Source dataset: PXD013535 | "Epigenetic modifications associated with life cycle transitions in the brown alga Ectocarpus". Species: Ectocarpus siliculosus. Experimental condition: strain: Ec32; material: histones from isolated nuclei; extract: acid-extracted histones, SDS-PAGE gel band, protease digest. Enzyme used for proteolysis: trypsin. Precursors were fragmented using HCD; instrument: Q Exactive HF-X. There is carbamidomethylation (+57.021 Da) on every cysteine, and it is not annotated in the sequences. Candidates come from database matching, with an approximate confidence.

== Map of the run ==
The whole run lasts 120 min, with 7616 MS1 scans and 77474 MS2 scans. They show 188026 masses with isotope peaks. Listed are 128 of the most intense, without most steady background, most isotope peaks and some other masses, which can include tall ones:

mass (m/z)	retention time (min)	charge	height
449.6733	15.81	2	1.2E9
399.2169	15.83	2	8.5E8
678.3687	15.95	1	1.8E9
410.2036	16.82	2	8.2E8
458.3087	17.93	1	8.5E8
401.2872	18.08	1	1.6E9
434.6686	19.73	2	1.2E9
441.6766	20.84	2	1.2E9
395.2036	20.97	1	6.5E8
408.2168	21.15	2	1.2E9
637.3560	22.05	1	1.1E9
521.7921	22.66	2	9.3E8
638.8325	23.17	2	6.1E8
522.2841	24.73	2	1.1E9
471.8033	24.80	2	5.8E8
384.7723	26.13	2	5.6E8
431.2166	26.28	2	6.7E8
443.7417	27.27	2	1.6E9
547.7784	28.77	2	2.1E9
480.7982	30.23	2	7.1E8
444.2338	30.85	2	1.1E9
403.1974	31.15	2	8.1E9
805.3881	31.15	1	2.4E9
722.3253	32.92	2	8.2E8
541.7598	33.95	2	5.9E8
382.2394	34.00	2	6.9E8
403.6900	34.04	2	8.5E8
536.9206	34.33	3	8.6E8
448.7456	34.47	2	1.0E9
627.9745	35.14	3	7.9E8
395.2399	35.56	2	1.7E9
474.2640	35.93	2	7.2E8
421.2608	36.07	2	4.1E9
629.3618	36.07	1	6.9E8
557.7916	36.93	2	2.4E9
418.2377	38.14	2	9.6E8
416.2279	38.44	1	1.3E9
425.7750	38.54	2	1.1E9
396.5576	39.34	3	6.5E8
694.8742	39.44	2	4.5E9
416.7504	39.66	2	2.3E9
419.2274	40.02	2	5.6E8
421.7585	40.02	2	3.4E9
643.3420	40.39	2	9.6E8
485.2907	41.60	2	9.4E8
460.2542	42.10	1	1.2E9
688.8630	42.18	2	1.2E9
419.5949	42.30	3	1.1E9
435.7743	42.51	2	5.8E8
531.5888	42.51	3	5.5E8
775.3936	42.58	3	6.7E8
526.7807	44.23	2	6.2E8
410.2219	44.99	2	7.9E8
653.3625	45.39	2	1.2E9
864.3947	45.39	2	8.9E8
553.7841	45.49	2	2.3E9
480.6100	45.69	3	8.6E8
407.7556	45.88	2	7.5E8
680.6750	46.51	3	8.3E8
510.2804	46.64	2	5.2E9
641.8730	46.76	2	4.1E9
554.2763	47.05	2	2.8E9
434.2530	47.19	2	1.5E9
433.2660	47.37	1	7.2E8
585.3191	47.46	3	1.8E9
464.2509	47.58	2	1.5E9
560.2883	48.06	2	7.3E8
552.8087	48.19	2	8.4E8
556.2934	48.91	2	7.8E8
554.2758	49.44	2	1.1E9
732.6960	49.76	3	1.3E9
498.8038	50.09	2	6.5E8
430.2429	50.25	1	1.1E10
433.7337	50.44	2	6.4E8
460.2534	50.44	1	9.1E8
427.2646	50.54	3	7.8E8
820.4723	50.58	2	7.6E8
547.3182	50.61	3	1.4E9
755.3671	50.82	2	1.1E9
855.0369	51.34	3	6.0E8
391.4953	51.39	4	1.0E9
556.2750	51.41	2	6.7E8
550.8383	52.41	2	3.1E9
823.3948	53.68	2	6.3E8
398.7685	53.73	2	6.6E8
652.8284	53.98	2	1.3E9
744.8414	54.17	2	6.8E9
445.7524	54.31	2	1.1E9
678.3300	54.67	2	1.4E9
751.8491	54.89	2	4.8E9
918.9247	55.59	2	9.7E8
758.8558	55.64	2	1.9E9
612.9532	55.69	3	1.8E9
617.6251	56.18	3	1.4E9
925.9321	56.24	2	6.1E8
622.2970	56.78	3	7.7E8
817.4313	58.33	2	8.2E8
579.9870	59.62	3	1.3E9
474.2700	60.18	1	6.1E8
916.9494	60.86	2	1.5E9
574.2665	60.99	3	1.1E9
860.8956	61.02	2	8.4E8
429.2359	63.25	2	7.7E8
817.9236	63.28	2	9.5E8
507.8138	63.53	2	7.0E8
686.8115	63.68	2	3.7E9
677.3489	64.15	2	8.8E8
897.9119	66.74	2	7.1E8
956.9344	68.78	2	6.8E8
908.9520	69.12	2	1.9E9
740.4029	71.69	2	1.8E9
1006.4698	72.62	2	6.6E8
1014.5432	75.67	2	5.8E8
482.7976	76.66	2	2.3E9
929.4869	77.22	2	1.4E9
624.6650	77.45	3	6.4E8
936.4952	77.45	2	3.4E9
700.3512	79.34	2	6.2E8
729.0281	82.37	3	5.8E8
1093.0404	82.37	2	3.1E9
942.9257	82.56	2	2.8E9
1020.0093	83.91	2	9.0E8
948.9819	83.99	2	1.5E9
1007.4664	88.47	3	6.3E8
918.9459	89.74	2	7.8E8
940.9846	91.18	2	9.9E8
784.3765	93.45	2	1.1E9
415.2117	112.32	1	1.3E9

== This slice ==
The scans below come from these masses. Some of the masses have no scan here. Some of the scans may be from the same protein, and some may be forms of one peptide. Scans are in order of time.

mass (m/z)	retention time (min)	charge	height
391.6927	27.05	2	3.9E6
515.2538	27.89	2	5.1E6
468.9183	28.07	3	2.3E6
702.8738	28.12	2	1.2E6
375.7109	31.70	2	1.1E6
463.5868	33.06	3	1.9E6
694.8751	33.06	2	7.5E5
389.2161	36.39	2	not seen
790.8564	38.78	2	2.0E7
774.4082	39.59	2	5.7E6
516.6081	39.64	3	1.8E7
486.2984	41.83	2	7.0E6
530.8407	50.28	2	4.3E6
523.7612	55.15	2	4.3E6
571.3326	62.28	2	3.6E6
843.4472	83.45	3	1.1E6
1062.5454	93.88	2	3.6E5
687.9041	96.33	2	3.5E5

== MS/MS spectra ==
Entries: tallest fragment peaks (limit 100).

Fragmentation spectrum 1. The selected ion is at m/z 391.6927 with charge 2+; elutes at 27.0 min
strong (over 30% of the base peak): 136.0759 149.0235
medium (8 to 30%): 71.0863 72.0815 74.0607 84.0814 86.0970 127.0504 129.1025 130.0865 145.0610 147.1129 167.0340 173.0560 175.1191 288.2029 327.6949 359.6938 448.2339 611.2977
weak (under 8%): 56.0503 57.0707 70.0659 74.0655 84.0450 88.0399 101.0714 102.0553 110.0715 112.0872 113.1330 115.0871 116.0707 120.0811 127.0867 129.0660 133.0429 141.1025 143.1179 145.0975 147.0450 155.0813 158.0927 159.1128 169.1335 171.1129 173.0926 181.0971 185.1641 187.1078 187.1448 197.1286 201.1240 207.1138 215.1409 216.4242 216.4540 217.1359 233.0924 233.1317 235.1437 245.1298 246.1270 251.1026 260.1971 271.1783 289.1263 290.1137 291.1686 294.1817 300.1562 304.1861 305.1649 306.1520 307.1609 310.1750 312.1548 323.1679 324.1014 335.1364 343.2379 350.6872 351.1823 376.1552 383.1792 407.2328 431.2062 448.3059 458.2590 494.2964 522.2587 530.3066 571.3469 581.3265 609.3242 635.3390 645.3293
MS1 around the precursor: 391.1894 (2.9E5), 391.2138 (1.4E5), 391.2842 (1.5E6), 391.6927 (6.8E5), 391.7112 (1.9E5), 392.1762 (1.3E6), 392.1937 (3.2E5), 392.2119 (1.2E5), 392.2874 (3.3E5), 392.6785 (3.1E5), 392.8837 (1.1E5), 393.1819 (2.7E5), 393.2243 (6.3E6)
Identified fragments: none
Hits: unknown

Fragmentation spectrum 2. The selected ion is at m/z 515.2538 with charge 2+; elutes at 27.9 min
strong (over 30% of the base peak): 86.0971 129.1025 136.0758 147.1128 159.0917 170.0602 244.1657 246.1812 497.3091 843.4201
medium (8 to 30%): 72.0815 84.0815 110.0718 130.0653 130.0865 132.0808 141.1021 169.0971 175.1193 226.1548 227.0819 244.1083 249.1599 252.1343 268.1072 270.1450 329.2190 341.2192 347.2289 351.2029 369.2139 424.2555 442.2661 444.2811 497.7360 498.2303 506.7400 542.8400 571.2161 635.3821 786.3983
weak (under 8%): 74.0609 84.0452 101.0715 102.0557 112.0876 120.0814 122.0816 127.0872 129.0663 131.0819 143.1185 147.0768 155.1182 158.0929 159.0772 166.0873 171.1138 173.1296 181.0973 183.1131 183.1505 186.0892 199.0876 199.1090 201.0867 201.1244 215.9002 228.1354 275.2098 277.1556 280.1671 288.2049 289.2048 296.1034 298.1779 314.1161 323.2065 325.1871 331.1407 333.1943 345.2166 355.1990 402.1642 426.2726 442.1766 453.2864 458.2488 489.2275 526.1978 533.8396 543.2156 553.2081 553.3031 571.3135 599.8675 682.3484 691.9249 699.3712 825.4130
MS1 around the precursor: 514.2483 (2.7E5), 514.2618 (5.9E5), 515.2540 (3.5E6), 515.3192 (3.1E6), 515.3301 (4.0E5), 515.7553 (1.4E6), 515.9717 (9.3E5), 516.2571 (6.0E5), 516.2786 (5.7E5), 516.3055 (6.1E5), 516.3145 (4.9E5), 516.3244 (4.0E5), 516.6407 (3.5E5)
Identified fragments:
147.1128: y1 +K
244.1657: y2 +P
345.2166: y3 +T
442.2661: y4 +P
571.3135: y5 +E
699.3712: y6 +Q
786.3983: y7 +S
843.4201: y8 +G
244.1083: b2 +WG
331.1407: b3 +S
129.1025: y1-H2O
130.0865: y1-NH3
226.1548: y2-H2O
424.2555: y4-H2O
553.3031: y5-H2O
277.1556: y5-H2O^2
825.4130: y8-H2O
442.1766: b4-NH3
571.2161: b5-NH3
506.7400: precursor-NH3^2
402.1642: internal GSQE
74.0609: Imm-T
84.0452: Imm-E-H2O
84.0815: Imm-K-NH3
101.0715: Imm-Q
102.0557: Imm-E
159.0917: Imm-W
Hits:
1) WGSQEPTPK (99%)
Source protein: Uncharacterized protein (Esi_0290_0037, D7FVH8)

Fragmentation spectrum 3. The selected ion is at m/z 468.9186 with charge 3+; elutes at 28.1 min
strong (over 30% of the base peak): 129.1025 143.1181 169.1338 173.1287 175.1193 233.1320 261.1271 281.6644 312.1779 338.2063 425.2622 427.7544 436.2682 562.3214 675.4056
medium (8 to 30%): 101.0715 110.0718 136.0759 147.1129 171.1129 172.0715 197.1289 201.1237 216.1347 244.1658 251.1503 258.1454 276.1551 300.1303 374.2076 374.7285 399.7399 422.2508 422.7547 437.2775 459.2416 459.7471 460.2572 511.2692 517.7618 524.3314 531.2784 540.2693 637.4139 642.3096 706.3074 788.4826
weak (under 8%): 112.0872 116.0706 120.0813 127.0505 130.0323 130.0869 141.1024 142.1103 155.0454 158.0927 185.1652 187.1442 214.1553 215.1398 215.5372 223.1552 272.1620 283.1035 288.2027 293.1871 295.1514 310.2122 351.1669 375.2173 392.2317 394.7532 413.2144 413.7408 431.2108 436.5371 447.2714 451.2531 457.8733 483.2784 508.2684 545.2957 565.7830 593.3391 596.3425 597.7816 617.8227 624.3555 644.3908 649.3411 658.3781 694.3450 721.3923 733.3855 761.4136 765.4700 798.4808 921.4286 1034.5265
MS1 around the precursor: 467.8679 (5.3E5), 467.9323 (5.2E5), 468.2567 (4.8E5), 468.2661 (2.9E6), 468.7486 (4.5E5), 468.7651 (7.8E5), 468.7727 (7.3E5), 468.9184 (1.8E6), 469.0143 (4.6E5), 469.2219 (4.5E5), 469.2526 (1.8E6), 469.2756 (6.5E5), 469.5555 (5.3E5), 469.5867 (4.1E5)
Identified fragments:
147.1129: y1 +K
276.1551: y2 +E
706.3074: y6
921.4286: y8 +SK
1034.5265: y9 +I
517.7618: y9^2
617.8227: y11^2 +TV
171.1129: b2 +AV
272.1620: b3 +T
129.1025: y1-H2O
130.0869: y1-NH3
258.1454: y2-H2O
642.3096: y6-CH4SO
143.1181: a2
244.1658: a3
Hits:
1) AVTVISKPM(ox)ADEK (90%)
Source protein: H/ACA ribonucleoprotein complex subunit 2 (Esi_0462_0003, D7G227)

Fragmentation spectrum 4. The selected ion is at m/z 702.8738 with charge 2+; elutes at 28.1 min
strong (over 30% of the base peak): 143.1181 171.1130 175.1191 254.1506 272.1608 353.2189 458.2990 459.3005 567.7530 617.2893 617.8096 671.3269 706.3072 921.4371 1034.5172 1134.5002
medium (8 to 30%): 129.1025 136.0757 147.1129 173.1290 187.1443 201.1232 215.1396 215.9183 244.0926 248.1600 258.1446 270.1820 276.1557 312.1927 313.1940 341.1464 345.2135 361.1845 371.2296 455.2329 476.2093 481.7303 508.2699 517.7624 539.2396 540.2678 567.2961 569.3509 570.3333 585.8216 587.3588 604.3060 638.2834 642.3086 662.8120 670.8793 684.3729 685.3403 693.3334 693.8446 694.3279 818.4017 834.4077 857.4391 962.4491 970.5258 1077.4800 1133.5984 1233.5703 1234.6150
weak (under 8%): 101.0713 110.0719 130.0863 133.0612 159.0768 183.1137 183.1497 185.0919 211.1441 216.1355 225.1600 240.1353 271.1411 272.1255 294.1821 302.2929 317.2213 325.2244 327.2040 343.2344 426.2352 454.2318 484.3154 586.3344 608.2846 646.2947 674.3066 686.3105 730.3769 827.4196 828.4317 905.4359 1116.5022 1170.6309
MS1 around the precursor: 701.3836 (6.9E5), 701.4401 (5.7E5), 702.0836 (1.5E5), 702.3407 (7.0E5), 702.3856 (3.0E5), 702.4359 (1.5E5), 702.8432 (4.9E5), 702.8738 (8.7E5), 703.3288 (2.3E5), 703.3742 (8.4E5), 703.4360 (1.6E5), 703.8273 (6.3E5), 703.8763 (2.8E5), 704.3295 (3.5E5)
The same neutral mass as scan 3, at another charge and at about the same time. Shared peaks include that scan's b2, b3, y1, y2, y6, y8, y9 and y9^2.
Identified fragments:
147.1129: y1 +K
276.1557: y2 +E
706.3072: y6
834.4077: y7 +K
921.4371: y8 +S
1034.5172: y9 +I
517.7624: y9^2
1133.5984: y10 +V
567.2961: y10^2
171.1130: b2 +AV
272.1608: b3 +T
371.2296: b4 +V
484.3154: b5 +I
129.1025: y1-H2O
130.0863: y1-NH3
258.1446: y2-H2O
642.3086: y6-CH4SO
857.4391: y8-CH4SO
970.5258: y9-CH4SO
1170.6309: y11-CH4SO
254.1506: b3-H2O
353.2189: b4-H2O
143.1181: a2
343.2344: a4
670.8793: precursor-CH4SO^2
Hits:
1) AVTVISKPM(ox)ADEK (99%)
Source protein: H/ACA ribonucleoprotein complex subunit 2 (Esi_0462_0003, D7G227)

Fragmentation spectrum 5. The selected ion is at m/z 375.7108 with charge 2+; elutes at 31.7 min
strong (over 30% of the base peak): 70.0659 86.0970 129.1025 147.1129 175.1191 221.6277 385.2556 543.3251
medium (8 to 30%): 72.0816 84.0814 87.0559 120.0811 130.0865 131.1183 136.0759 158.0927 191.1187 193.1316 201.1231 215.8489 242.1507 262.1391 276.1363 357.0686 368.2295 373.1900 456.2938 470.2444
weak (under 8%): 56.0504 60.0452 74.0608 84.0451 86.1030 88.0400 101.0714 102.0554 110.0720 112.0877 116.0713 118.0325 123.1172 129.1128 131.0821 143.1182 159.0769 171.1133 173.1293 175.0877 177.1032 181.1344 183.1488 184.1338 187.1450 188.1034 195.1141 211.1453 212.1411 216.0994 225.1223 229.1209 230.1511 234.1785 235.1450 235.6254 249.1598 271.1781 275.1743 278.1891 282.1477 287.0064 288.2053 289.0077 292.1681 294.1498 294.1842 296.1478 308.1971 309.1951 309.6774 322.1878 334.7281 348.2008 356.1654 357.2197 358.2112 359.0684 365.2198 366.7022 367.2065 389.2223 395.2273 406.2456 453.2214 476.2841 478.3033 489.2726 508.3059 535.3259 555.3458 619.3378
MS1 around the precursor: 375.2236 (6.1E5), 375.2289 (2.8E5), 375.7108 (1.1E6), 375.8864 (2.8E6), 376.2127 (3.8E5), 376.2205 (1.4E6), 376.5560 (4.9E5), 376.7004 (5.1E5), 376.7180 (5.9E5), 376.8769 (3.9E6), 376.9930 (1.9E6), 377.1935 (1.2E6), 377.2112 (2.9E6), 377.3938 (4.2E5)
Identified fragments:
147.1129: y1 +K
294.1842: y2 +F
365.2198: y3 +A
478.3033: y4 +I
535.3259: y5 +G
216.0994: b2 +NT
129.1025: y1-H2O
130.0865: y1-NH3
619.3378: y6-NH3
87.0559: a1
188.1034: a2
366.7022: precursor-H2O^2
242.1507: internal GIA
389.2223: internal GIAF
74.0608: Imm-T
84.0814: Imm-K-NH3
86.0970: Imm-L/I
120.0811: Imm-F
Hits:
1) NTGIAFK (70%)
Source protein: Formin-like 1 (FOL1, D7FPH1), if the peptide is right
Probable co-eluting peptide: KM(ox)PPLSAPLR, 3+, precursor 375.89. Ions: y1 175.1191, b2 276.1363, y2 288.2053, b3 373.1900, y3 385.2556, y4 456.2938, b4 470.2444, y5 543.3251

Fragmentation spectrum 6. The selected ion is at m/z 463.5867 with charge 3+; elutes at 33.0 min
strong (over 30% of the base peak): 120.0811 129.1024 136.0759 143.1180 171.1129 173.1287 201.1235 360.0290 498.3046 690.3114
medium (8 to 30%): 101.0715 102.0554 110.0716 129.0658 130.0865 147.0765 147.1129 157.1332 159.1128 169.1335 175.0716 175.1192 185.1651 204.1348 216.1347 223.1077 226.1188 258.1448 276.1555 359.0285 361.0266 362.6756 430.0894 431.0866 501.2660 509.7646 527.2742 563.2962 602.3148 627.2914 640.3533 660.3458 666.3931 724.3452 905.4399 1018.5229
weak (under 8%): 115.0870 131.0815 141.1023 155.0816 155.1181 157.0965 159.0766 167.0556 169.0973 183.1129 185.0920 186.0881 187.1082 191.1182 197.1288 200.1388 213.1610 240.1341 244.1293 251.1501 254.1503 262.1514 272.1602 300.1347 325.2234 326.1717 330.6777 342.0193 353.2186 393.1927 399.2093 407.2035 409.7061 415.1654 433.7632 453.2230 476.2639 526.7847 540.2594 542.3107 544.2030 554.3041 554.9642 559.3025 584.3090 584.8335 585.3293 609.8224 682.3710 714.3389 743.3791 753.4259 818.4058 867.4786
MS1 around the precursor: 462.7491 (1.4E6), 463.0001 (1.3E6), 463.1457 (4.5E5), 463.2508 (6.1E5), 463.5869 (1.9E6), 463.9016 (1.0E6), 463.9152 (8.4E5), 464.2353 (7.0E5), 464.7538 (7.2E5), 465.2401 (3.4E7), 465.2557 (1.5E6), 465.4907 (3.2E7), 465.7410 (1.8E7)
Against scan 4, the neutral mass is about 15.99 Da lighter. Recurring here: scan 4's b2, b3, y1 and y2. Shifted by that mass, divided by the ion's charge: that scan's y6 to 690.3114, y7 to 818.4058, y8 to 905.4399, y9 to 1018.5229, y9^2 to 509.7646.
Identified fragments:
147.1129: y1 +K
276.1555: y2 +E
690.3114: y6
818.4058: y7 +K
409.7061: y7^2
905.4399: y8 +S
453.2230: y8^2
1018.5229: y9 +I
509.7646: y9^2
559.3025: y10^2 +V
609.8224: y11^2 +T
171.1129: b2 +AV
272.1602: b3 +T
129.1024: y1-H2O
130.0865: y1-NH3
258.1448: y2-H2O
254.1503: b3-H2O
353.2186: b4-H2O
143.1180: a2
300.1347: internal PMA
415.1654: internal PMAD
544.2030: internal PMADE
102.0554: Imm-E
Hits:
1) AVTVISKPMADEK (99%)
Source protein: H/ACA ribonucleoprotein complex subunit 2 (Esi_0462_0003, D7G227)
Probable co-eluting peptide: KAVAGAPAPSFAM(ox)R, 3+, precursor 463.92. Ions: y1 175.1192, b2 200.1388, y3 393.1927, b6 498.3046, y4 540.2594, y5 627.2914, b8 666.3931, y6 724.3452

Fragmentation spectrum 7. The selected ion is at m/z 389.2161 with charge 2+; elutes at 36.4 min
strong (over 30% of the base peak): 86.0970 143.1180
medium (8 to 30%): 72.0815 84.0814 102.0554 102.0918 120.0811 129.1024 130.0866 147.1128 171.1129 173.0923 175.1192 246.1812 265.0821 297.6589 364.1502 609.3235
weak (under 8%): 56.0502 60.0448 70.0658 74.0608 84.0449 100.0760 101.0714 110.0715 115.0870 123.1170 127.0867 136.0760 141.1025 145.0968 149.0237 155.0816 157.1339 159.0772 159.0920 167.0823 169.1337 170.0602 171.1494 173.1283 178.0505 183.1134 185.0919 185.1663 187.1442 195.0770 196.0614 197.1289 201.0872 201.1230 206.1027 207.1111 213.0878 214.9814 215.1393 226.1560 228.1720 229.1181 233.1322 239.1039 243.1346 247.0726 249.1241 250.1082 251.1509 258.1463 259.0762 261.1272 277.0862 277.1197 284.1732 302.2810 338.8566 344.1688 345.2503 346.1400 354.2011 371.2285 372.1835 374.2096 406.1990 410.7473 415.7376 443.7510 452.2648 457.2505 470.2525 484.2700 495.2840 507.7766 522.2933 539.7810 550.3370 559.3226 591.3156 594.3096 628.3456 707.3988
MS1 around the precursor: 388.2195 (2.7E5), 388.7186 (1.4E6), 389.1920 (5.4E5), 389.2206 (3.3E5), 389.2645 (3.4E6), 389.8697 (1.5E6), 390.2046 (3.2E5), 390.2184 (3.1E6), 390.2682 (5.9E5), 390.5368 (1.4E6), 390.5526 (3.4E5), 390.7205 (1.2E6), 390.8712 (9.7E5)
Identified fragments: none
Hits: no peptide assigned

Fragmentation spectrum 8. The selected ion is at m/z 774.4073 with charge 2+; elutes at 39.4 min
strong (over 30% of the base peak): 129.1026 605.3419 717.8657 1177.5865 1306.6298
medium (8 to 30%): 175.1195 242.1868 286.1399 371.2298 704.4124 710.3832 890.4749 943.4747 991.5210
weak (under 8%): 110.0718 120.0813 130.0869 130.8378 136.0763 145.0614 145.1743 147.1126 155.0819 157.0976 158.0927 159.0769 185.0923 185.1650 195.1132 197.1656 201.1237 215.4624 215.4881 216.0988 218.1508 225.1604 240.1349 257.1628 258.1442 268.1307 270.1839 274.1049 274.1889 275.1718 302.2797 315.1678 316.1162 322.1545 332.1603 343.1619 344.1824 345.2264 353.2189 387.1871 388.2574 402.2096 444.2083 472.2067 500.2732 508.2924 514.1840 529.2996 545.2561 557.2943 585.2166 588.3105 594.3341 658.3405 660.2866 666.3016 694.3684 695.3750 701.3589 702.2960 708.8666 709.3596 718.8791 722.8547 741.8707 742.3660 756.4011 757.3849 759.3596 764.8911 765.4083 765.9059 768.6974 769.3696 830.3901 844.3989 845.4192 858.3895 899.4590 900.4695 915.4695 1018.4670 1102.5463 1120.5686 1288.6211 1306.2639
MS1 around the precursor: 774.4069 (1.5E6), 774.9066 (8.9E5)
Identified fragments:
175.1195: y1 +R
274.1889: y2 +V
345.2264: y3 +A
508.2924: y4 +Y
605.3419: y5 +P
704.4124: y6 +V
890.4749: y8 +DA
991.5210: y9 +T
1120.5686: y10 +E
1177.5865: y11 +G
1306.6298: y12 +E
717.8657: y13^2 +K
242.1868: b2 +IK
371.2298: b3 +E
557.2943: b5 +GE
658.3405: b6 +T
387.1871: b7^2 +D
844.3989: b8 +A
943.4747: b9 +V
158.0927: y1-NH3
257.1628: y2-NH3
588.3105: y5-NH3
1102.5463: y10-H2O
1288.6211: y12-H2O
708.8666: y13-H2O^2
709.3596: y13-NH3^2
225.1604: b2-NH3
353.2189: b3-H2O
529.2996: a5
765.4083: precursor-H2O^2
240.1349: internal KE-H2O
258.1442: internal KE
286.1399: internal DAV
315.1678: internal KEG
316.1162: internal EGE
332.1603: internal PYA
444.2083: internal KEGE
136.0763: Imm-Y
765.9059: precursor-H2O^2 13C
Hits:
1) IKEGETDAVPYAVR (99%)
Source protein: H/ACA ribonucleoprotein complex subunit 2 (Esi_0462_0003, D7G227)

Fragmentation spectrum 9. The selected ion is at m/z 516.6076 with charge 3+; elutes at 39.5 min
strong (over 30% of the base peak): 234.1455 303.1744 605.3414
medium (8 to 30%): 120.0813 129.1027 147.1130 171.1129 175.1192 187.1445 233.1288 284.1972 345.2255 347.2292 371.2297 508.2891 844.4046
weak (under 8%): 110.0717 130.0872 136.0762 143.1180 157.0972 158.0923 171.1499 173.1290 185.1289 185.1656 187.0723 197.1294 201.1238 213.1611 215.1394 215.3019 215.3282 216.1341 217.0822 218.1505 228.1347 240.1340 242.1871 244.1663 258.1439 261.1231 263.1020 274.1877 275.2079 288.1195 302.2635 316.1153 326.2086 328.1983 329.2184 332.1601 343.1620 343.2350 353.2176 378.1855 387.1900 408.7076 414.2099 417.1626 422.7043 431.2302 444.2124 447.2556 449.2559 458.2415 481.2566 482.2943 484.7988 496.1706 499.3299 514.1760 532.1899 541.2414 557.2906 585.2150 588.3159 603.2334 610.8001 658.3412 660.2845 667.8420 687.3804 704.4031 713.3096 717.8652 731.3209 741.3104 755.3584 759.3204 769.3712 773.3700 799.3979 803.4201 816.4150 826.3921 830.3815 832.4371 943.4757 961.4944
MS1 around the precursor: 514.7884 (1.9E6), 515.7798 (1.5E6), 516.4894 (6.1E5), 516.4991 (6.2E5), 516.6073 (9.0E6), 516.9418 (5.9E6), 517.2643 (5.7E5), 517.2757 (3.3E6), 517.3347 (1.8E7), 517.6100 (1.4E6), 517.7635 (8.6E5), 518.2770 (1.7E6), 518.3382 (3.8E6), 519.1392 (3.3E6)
Same neutral mass as scan 8, at another charge and at about the same time. Recurring here: scan 8's b9, y1, y2, y3, y4, y5, y6 and y13^2.
Identified fragments:
175.1192: y1 +R
274.1877: y2 +V
345.2255: y3 +A
508.2891: y4 +Y
605.3414: y5 +P
303.1744: y5^2
704.4031: y6 +V
717.8652: y13^2
242.1871: b2 +IK
371.2297: b3 +E
557.2906: b5 +GE
658.3412: b6 +T
773.3700: b7 +D
387.1900: b7^2
844.4046: b8 +A
422.7043: b8^2
943.4757: b9 +V
158.0923: y1-NH3
328.1983: y3-NH3
588.3159: y5-NH3
687.3804: y6-NH3
353.2176: b3-H2O
755.3584: b7-H2O
378.1855: b7-H2O^2
826.3921: b8-H2O
343.2350: a3
816.4150: a8
143.1180: internal AV-CO
171.1129: internal AV
187.0723: internal EG
197.1294: internal VP
217.0822: internal TD
233.1288: internal PY-CO
240.1340: internal KE-H2O
258.1439: internal KE
261.1231: internal PY
288.1195: internal GET
316.1153: internal EGE
332.1601: internal PYA
417.1626: internal EGET
431.2302: internal AVPY
444.2124: internal KEGE
136.0762: Imm-Y
Hits:
1) IKEGETDAVPYAVR (99%)
Source protein: H/ACA ribonucleoprotein complex subunit 2 (Esi_0462_0003, D7G227)

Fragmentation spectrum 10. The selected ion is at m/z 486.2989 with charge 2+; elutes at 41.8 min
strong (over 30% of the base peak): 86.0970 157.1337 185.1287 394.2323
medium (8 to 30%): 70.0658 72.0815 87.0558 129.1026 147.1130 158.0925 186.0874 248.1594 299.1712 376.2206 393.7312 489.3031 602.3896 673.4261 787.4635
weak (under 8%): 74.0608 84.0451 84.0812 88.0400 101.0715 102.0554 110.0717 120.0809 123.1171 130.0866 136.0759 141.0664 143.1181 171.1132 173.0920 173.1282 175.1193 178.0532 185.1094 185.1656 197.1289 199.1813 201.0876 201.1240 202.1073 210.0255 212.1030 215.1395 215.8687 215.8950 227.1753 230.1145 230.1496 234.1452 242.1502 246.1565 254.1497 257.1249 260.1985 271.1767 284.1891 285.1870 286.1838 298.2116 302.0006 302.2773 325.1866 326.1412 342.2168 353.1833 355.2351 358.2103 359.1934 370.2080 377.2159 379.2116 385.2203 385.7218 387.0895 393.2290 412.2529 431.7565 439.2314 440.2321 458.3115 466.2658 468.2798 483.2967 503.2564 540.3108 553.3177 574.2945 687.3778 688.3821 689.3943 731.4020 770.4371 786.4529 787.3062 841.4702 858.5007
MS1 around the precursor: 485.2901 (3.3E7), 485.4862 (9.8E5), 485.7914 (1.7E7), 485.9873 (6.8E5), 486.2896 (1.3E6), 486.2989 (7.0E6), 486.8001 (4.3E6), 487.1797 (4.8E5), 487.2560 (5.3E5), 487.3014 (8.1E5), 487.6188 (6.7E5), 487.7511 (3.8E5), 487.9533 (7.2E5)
Identified fragments:
147.1130: y1 +K
248.1594: y2 +T
376.2206: y3 +Q
489.3031: y4 +L
602.3896: y5 +L
673.4261: y6 +A
787.4635: y7 +N
394.2323: y7^2
858.5007: y8 +A
185.1287: b2 +LA
299.1712: b3 +N
370.2080: b4 +A
483.2967: b5 +L
129.1026: y1-H2O
130.0866: y1-NH3
230.1496: y2-H2O
358.2103: y3-H2O
359.1934: y3-NH3
770.4371: y7-NH3
385.7218: y7-NH3^2
841.4702: y8-NH3
353.1833: b4-NH3
466.2658: b5-NH3
157.1337: a2
271.1767: a3
158.0925: internal AN-CO
186.0874: internal AN
199.1813: internal LL-CO
212.1030: internal QT-H2O
227.1753: internal LL
230.1145: internal QT
242.1502: internal LQ
257.1249: internal ANA
298.2116: internal ALL
355.2351: internal LLQ
412.2529: internal NALL
74.0608: Imm-T
84.0451: Imm-Q-NH3
84.0812: Imm-K-NH3
86.0970: Imm-L/I
87.0558: Imm-N
101.0715: Imm-Q
Hits:
1) LANALLQTK (99%)
Source protein: Uncharacterized protein (Esi_0290_0037, D7FVH8)

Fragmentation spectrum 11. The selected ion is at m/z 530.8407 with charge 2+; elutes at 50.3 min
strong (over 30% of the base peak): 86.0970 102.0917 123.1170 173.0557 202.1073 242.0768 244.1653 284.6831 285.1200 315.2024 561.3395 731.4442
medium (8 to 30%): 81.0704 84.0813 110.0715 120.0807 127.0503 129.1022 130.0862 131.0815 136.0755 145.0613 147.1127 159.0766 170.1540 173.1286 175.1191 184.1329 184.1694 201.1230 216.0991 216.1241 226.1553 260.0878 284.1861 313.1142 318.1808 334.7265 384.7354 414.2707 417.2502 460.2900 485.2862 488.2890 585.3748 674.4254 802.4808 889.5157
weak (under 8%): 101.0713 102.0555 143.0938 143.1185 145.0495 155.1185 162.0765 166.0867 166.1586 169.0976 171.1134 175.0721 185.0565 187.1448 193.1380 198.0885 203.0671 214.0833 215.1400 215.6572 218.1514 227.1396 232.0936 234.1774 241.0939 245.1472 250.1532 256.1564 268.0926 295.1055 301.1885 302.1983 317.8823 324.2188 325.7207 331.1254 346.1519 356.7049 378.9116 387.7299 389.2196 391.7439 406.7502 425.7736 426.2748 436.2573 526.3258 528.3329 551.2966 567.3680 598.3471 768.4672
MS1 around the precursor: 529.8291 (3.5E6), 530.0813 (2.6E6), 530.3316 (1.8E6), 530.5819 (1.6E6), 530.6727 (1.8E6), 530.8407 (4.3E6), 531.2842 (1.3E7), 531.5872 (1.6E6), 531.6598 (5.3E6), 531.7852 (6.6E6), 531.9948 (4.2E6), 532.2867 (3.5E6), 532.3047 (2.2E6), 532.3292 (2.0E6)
Identified fragments: none
Hits: unknown
Several fragments fit a peptide of similar m/z: GDSAGLFVAPK, 2+, precursor 531.28. Ions: y1 147.1127, b2 173.0557, y2 244.1653, b3 260.0878, y3 315.2024, b4 331.1254, y4 414.2707, y5 561.3395, y6 674.4254, y7 731.4442, y8 802.4808, y9 889.5157

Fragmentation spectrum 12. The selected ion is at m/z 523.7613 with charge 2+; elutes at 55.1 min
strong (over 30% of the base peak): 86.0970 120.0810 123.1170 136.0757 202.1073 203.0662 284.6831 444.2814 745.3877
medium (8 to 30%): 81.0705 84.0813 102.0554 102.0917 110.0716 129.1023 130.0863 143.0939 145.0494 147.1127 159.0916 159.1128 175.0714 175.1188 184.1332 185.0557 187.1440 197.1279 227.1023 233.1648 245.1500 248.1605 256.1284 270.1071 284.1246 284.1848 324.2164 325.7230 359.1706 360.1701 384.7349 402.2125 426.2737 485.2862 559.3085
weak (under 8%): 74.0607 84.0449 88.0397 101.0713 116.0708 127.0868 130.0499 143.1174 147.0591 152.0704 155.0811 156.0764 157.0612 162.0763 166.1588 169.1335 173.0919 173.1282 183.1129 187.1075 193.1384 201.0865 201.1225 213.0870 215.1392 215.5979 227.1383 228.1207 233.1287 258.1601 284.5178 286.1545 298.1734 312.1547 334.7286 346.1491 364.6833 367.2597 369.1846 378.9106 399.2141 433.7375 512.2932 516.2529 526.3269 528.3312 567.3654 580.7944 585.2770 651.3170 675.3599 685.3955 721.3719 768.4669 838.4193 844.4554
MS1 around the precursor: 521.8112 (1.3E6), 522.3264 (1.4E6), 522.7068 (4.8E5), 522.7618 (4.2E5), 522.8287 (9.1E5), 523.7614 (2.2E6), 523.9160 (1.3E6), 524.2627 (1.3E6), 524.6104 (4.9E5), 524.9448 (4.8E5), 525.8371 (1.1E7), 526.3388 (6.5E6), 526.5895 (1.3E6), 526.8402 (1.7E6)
Identified fragments:
147.1127: y1 +K
248.1605: y2 +T
444.2814: y4 +PV
559.3085: y5 +D
745.3877: y6 +W
844.4554: y7 +V
203.0662: b2 +DS
129.1023: y1-H2O
130.0863: y1-NH3
426.2737: y4-H2O
364.6833: y6-NH3^2
185.0557: b2-H2O
284.1246: b3-H2O
88.0397: a1
175.0714: a2
298.1734: internal PVT
312.1547: internal DPV
74.0607: Imm-T
84.0813: Imm-K-NH3
159.0916: Imm-W
Hits:
1) DSVWDPVTK (98%)
Source protein: H/ACA ribonucleoprotein complex subunit 2 (Esi_0462_0003, D7G227)

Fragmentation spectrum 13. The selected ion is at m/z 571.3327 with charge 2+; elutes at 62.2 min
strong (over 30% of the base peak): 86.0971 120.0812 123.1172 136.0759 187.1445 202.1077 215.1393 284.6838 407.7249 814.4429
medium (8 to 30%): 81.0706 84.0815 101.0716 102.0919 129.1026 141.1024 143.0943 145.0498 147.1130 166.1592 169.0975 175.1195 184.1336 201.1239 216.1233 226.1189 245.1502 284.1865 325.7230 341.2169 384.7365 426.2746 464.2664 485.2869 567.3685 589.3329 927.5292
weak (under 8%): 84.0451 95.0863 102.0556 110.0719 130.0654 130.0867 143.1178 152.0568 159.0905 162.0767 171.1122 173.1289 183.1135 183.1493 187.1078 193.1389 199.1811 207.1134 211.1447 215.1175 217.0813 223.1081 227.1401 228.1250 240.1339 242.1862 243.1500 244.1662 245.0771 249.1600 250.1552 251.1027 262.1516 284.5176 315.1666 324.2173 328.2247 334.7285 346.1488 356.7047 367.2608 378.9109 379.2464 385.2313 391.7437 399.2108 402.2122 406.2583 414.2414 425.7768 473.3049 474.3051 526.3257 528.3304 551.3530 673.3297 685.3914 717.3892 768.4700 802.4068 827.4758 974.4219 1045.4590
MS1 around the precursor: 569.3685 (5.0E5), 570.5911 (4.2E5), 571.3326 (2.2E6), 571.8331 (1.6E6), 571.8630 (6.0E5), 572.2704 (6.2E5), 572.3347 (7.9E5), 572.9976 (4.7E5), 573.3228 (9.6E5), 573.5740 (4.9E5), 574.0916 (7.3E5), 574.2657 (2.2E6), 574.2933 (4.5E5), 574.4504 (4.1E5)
Identified fragments:
175.1195: y1 +R
262.1516: y2 +S
474.3051: y4 +LV
589.3329: y5 +D
717.3892: y6 +Q
814.4429: y7 +P
407.7249: y7^2
927.5292: y8 +L
464.2664: y8^2
215.1393: b2 +TL
328.2247: b3 +L
399.2108: y7-NH3^2
187.1445: a2
84.0451: Imm-Q-NH3
86.0971: Imm-L/I
101.0716: Imm-Q
Hits:
1) TLLPQDLVSR (99%)
Source protein: Uncharacterized protein (Esi_0290_0037, D7FVH8)

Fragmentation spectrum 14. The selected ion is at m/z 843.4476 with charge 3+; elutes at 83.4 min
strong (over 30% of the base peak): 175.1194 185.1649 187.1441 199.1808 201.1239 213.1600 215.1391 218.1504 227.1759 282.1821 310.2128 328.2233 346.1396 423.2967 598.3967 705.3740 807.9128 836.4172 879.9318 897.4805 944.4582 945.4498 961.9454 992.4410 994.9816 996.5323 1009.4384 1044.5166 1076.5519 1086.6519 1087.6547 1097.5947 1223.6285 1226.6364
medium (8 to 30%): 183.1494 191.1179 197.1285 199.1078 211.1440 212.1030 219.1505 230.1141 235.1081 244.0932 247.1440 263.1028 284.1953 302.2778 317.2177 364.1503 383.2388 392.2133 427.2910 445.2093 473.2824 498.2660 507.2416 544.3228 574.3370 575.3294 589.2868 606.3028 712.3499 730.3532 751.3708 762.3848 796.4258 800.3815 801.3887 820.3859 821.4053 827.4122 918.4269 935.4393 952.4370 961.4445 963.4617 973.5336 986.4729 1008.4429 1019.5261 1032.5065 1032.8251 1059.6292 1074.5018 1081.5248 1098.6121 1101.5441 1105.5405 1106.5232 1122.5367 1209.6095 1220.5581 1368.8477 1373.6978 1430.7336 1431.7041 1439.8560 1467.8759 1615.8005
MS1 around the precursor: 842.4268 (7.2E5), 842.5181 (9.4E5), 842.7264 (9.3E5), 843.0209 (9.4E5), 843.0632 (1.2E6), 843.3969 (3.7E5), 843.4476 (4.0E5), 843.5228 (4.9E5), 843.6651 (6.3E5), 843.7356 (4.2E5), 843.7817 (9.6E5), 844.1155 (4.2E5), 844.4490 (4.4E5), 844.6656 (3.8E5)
Identified fragments:
383.2388: y3 +HVK
498.2660: y4 +D
796.4258: y7 +NAL
897.4805: y8 +T
996.5323: y9 +V
1097.5947: y10 +T
1226.6364: y11 +E
1373.6978: y12 +F
1430.7336: y13 +G
807.9128: y15^2 +PS
836.4172: y16^2 +G
879.9318: y17^2 +S
944.4582: y18^2 +E
994.9816: y19^2 +T
1044.5166: y20^2 +V
227.1759: b2 +LL
328.2233: b3 +T
1098.6121: b11
1209.6095: y11-NH3
827.4122: y16-H2O^2
935.4393: y18-H2O^2
986.4729: y19-NH3^2
310.2128: b3-H2O
423.2967: b4-H2O
199.1808: a2
427.2910: internal LTIV
Hits:
1) LLTIVTESGPSGFETVTNALDHVK (99%)
Source protein: Formin-like 1 (FOL1, D7FPH1)
Probable co-eluting peptide: GM(ox)PTSLWVSTTQDLGDDMTANLR, 3+, precursor 842.39. Ions: y1 175.1194, y4 473.2824, y6 705.3740, y9 992.4410, y11 1220.5581

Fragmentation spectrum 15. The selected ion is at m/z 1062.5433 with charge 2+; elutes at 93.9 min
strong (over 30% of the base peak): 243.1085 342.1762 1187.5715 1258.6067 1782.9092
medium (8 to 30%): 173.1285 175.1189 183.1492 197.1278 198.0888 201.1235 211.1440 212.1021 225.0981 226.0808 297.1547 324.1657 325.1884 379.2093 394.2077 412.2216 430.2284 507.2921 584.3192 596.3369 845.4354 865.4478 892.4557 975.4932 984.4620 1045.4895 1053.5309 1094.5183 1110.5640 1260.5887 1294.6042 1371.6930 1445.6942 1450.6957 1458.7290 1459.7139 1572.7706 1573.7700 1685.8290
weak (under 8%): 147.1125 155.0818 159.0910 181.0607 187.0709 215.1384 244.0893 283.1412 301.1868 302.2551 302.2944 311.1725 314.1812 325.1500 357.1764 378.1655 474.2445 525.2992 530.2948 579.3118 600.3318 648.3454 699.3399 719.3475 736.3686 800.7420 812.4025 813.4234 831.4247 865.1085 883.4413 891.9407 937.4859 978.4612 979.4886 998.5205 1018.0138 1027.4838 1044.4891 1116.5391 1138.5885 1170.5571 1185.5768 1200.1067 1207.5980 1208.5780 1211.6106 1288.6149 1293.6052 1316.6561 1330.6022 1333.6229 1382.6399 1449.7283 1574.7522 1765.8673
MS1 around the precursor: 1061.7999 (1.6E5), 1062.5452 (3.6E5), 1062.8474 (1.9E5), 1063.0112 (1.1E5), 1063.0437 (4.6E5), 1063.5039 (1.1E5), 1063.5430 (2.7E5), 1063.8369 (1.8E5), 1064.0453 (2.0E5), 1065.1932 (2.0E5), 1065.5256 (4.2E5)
Identified fragments:
175.1189: y1 +R
584.3192: y4 +YFV
699.3399: y5 +D
975.4932: y7 +YL
1187.5715: y9 +PD
1258.6067: y10 +A
1371.6930: y11 +L
1458.7290: y12 +S
1572.7706: y13 +N
1782.9092: y15 +PI
998.5205: y17^2 +NV
243.1085: b2 +QN
342.1762: b3 +V
1170.5571: y9-NH3
1765.8673: y15-NH3
883.4413: y15-NH3^2
225.0981: b2-H2O
226.0808: b2-NH3
324.1657: b3-H2O
325.1500: b3-NH3
648.3454: b6-H2O
736.3686: b7-NH3
314.1812: a3
1053.5309: precursor-H2O^2
173.1285: internal SL-CO
183.1492: internal PI-CO
197.1278: internal VP
201.1235: internal SL
211.1440: internal PI
311.1725: internal NVP
325.1884: internal PIN
412.2216: internal PINS
525.2992: internal PINSL
596.3369: internal PINSLA
1573.7700: y13 13C
Hits:
1) QNVPINSLAPDYLDYFVR (99%)
Source protein: Nudix hydrolase domain-containing protein (Esi_0072_0001, D8LSB6)

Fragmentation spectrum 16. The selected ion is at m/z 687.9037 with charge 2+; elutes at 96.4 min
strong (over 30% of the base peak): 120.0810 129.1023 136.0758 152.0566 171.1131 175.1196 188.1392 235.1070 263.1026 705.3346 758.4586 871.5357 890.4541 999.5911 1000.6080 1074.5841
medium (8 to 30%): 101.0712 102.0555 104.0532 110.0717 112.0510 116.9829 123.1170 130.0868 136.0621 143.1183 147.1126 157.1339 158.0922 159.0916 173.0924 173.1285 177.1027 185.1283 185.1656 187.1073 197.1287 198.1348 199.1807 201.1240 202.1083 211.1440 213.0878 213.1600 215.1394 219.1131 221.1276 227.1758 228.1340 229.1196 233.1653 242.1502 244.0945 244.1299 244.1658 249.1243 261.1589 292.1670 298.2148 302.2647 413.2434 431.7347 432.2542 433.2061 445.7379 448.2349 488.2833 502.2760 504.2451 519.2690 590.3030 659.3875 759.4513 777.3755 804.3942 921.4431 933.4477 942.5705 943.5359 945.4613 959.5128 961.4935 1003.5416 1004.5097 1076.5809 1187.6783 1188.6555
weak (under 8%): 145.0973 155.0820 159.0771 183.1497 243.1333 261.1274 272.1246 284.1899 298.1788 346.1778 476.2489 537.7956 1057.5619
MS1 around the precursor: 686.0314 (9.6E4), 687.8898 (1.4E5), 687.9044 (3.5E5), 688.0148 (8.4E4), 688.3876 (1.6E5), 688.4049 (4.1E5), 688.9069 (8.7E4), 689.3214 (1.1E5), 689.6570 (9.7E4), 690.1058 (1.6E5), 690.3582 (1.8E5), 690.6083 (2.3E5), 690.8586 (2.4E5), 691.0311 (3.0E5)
Identified fragments: none
Hits: none found

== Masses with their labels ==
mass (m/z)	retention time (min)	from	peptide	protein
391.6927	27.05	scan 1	no label	-
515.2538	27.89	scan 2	WGSQEPTPK	Uncharacterized protein (D7FVH8)
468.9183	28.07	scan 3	AVTVISKPM(ox)ADEK	H/ACA ribonucleoprotein complex subunit 2 (D7G227)
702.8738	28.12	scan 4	AVTVISKPM(ox)ADEK	H/ACA ribonucleoprotein complex subunit 2 (D7G227)
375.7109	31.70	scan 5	NTGIAFK (uncertain)	FOL1, if the peptide is right
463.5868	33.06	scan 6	AVTVISKPMADEK	H/ACA ribonucleoprotein complex subunit 2 (D7G227)
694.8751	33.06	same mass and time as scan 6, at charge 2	AVTVISKPMADEK	H/ACA ribonucleoprotein complex subunit 2 (D7G227)
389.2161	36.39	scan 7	no label	-
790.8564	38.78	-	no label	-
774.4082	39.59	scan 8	IKEGETDAVPYAVR	H/ACA ribonucleoprotein complex subunit 2 (D7G227)
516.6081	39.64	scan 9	IKEGETDAVPYAVR	H/ACA ribonucleoprotein complex subunit 2 (D7G227)
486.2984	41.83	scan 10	LANALLQTK	Uncharacterized protein (D7FVH8)
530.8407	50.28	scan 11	no label	-
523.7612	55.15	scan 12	DSVWDPVTK	H/ACA ribonucleoprotein complex subunit 2 (D7G227)
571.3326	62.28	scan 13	TLLPQDLVSR	Uncharacterized protein (D7FVH8)
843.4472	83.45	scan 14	LLTIVTESGPSGFETVTNALDHVK	FOL1
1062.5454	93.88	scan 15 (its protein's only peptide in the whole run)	QNVPINSLAPDYLDYFVR	Nudix hydrolase domain-containing protein (D8LSB6) (rests on one peptide)
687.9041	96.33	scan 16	no label	-

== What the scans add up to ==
- Scans 2, 10 and 13: 3 peptides of Uncharacterized protein (Esi_0290_0037, D7FVH8). These scans cover residues 138-147, 239-247 and 408-416 of its 487 residues.
- Scans 3, 4, 6, 8, 9 and 12: 3 peptides of H/ACA ribonucleoprotein complex subunit 2 (Esi_0462_0003, D7G227). These scans cover residues 21-34, 37-49 and 144-152 of its 171 residues.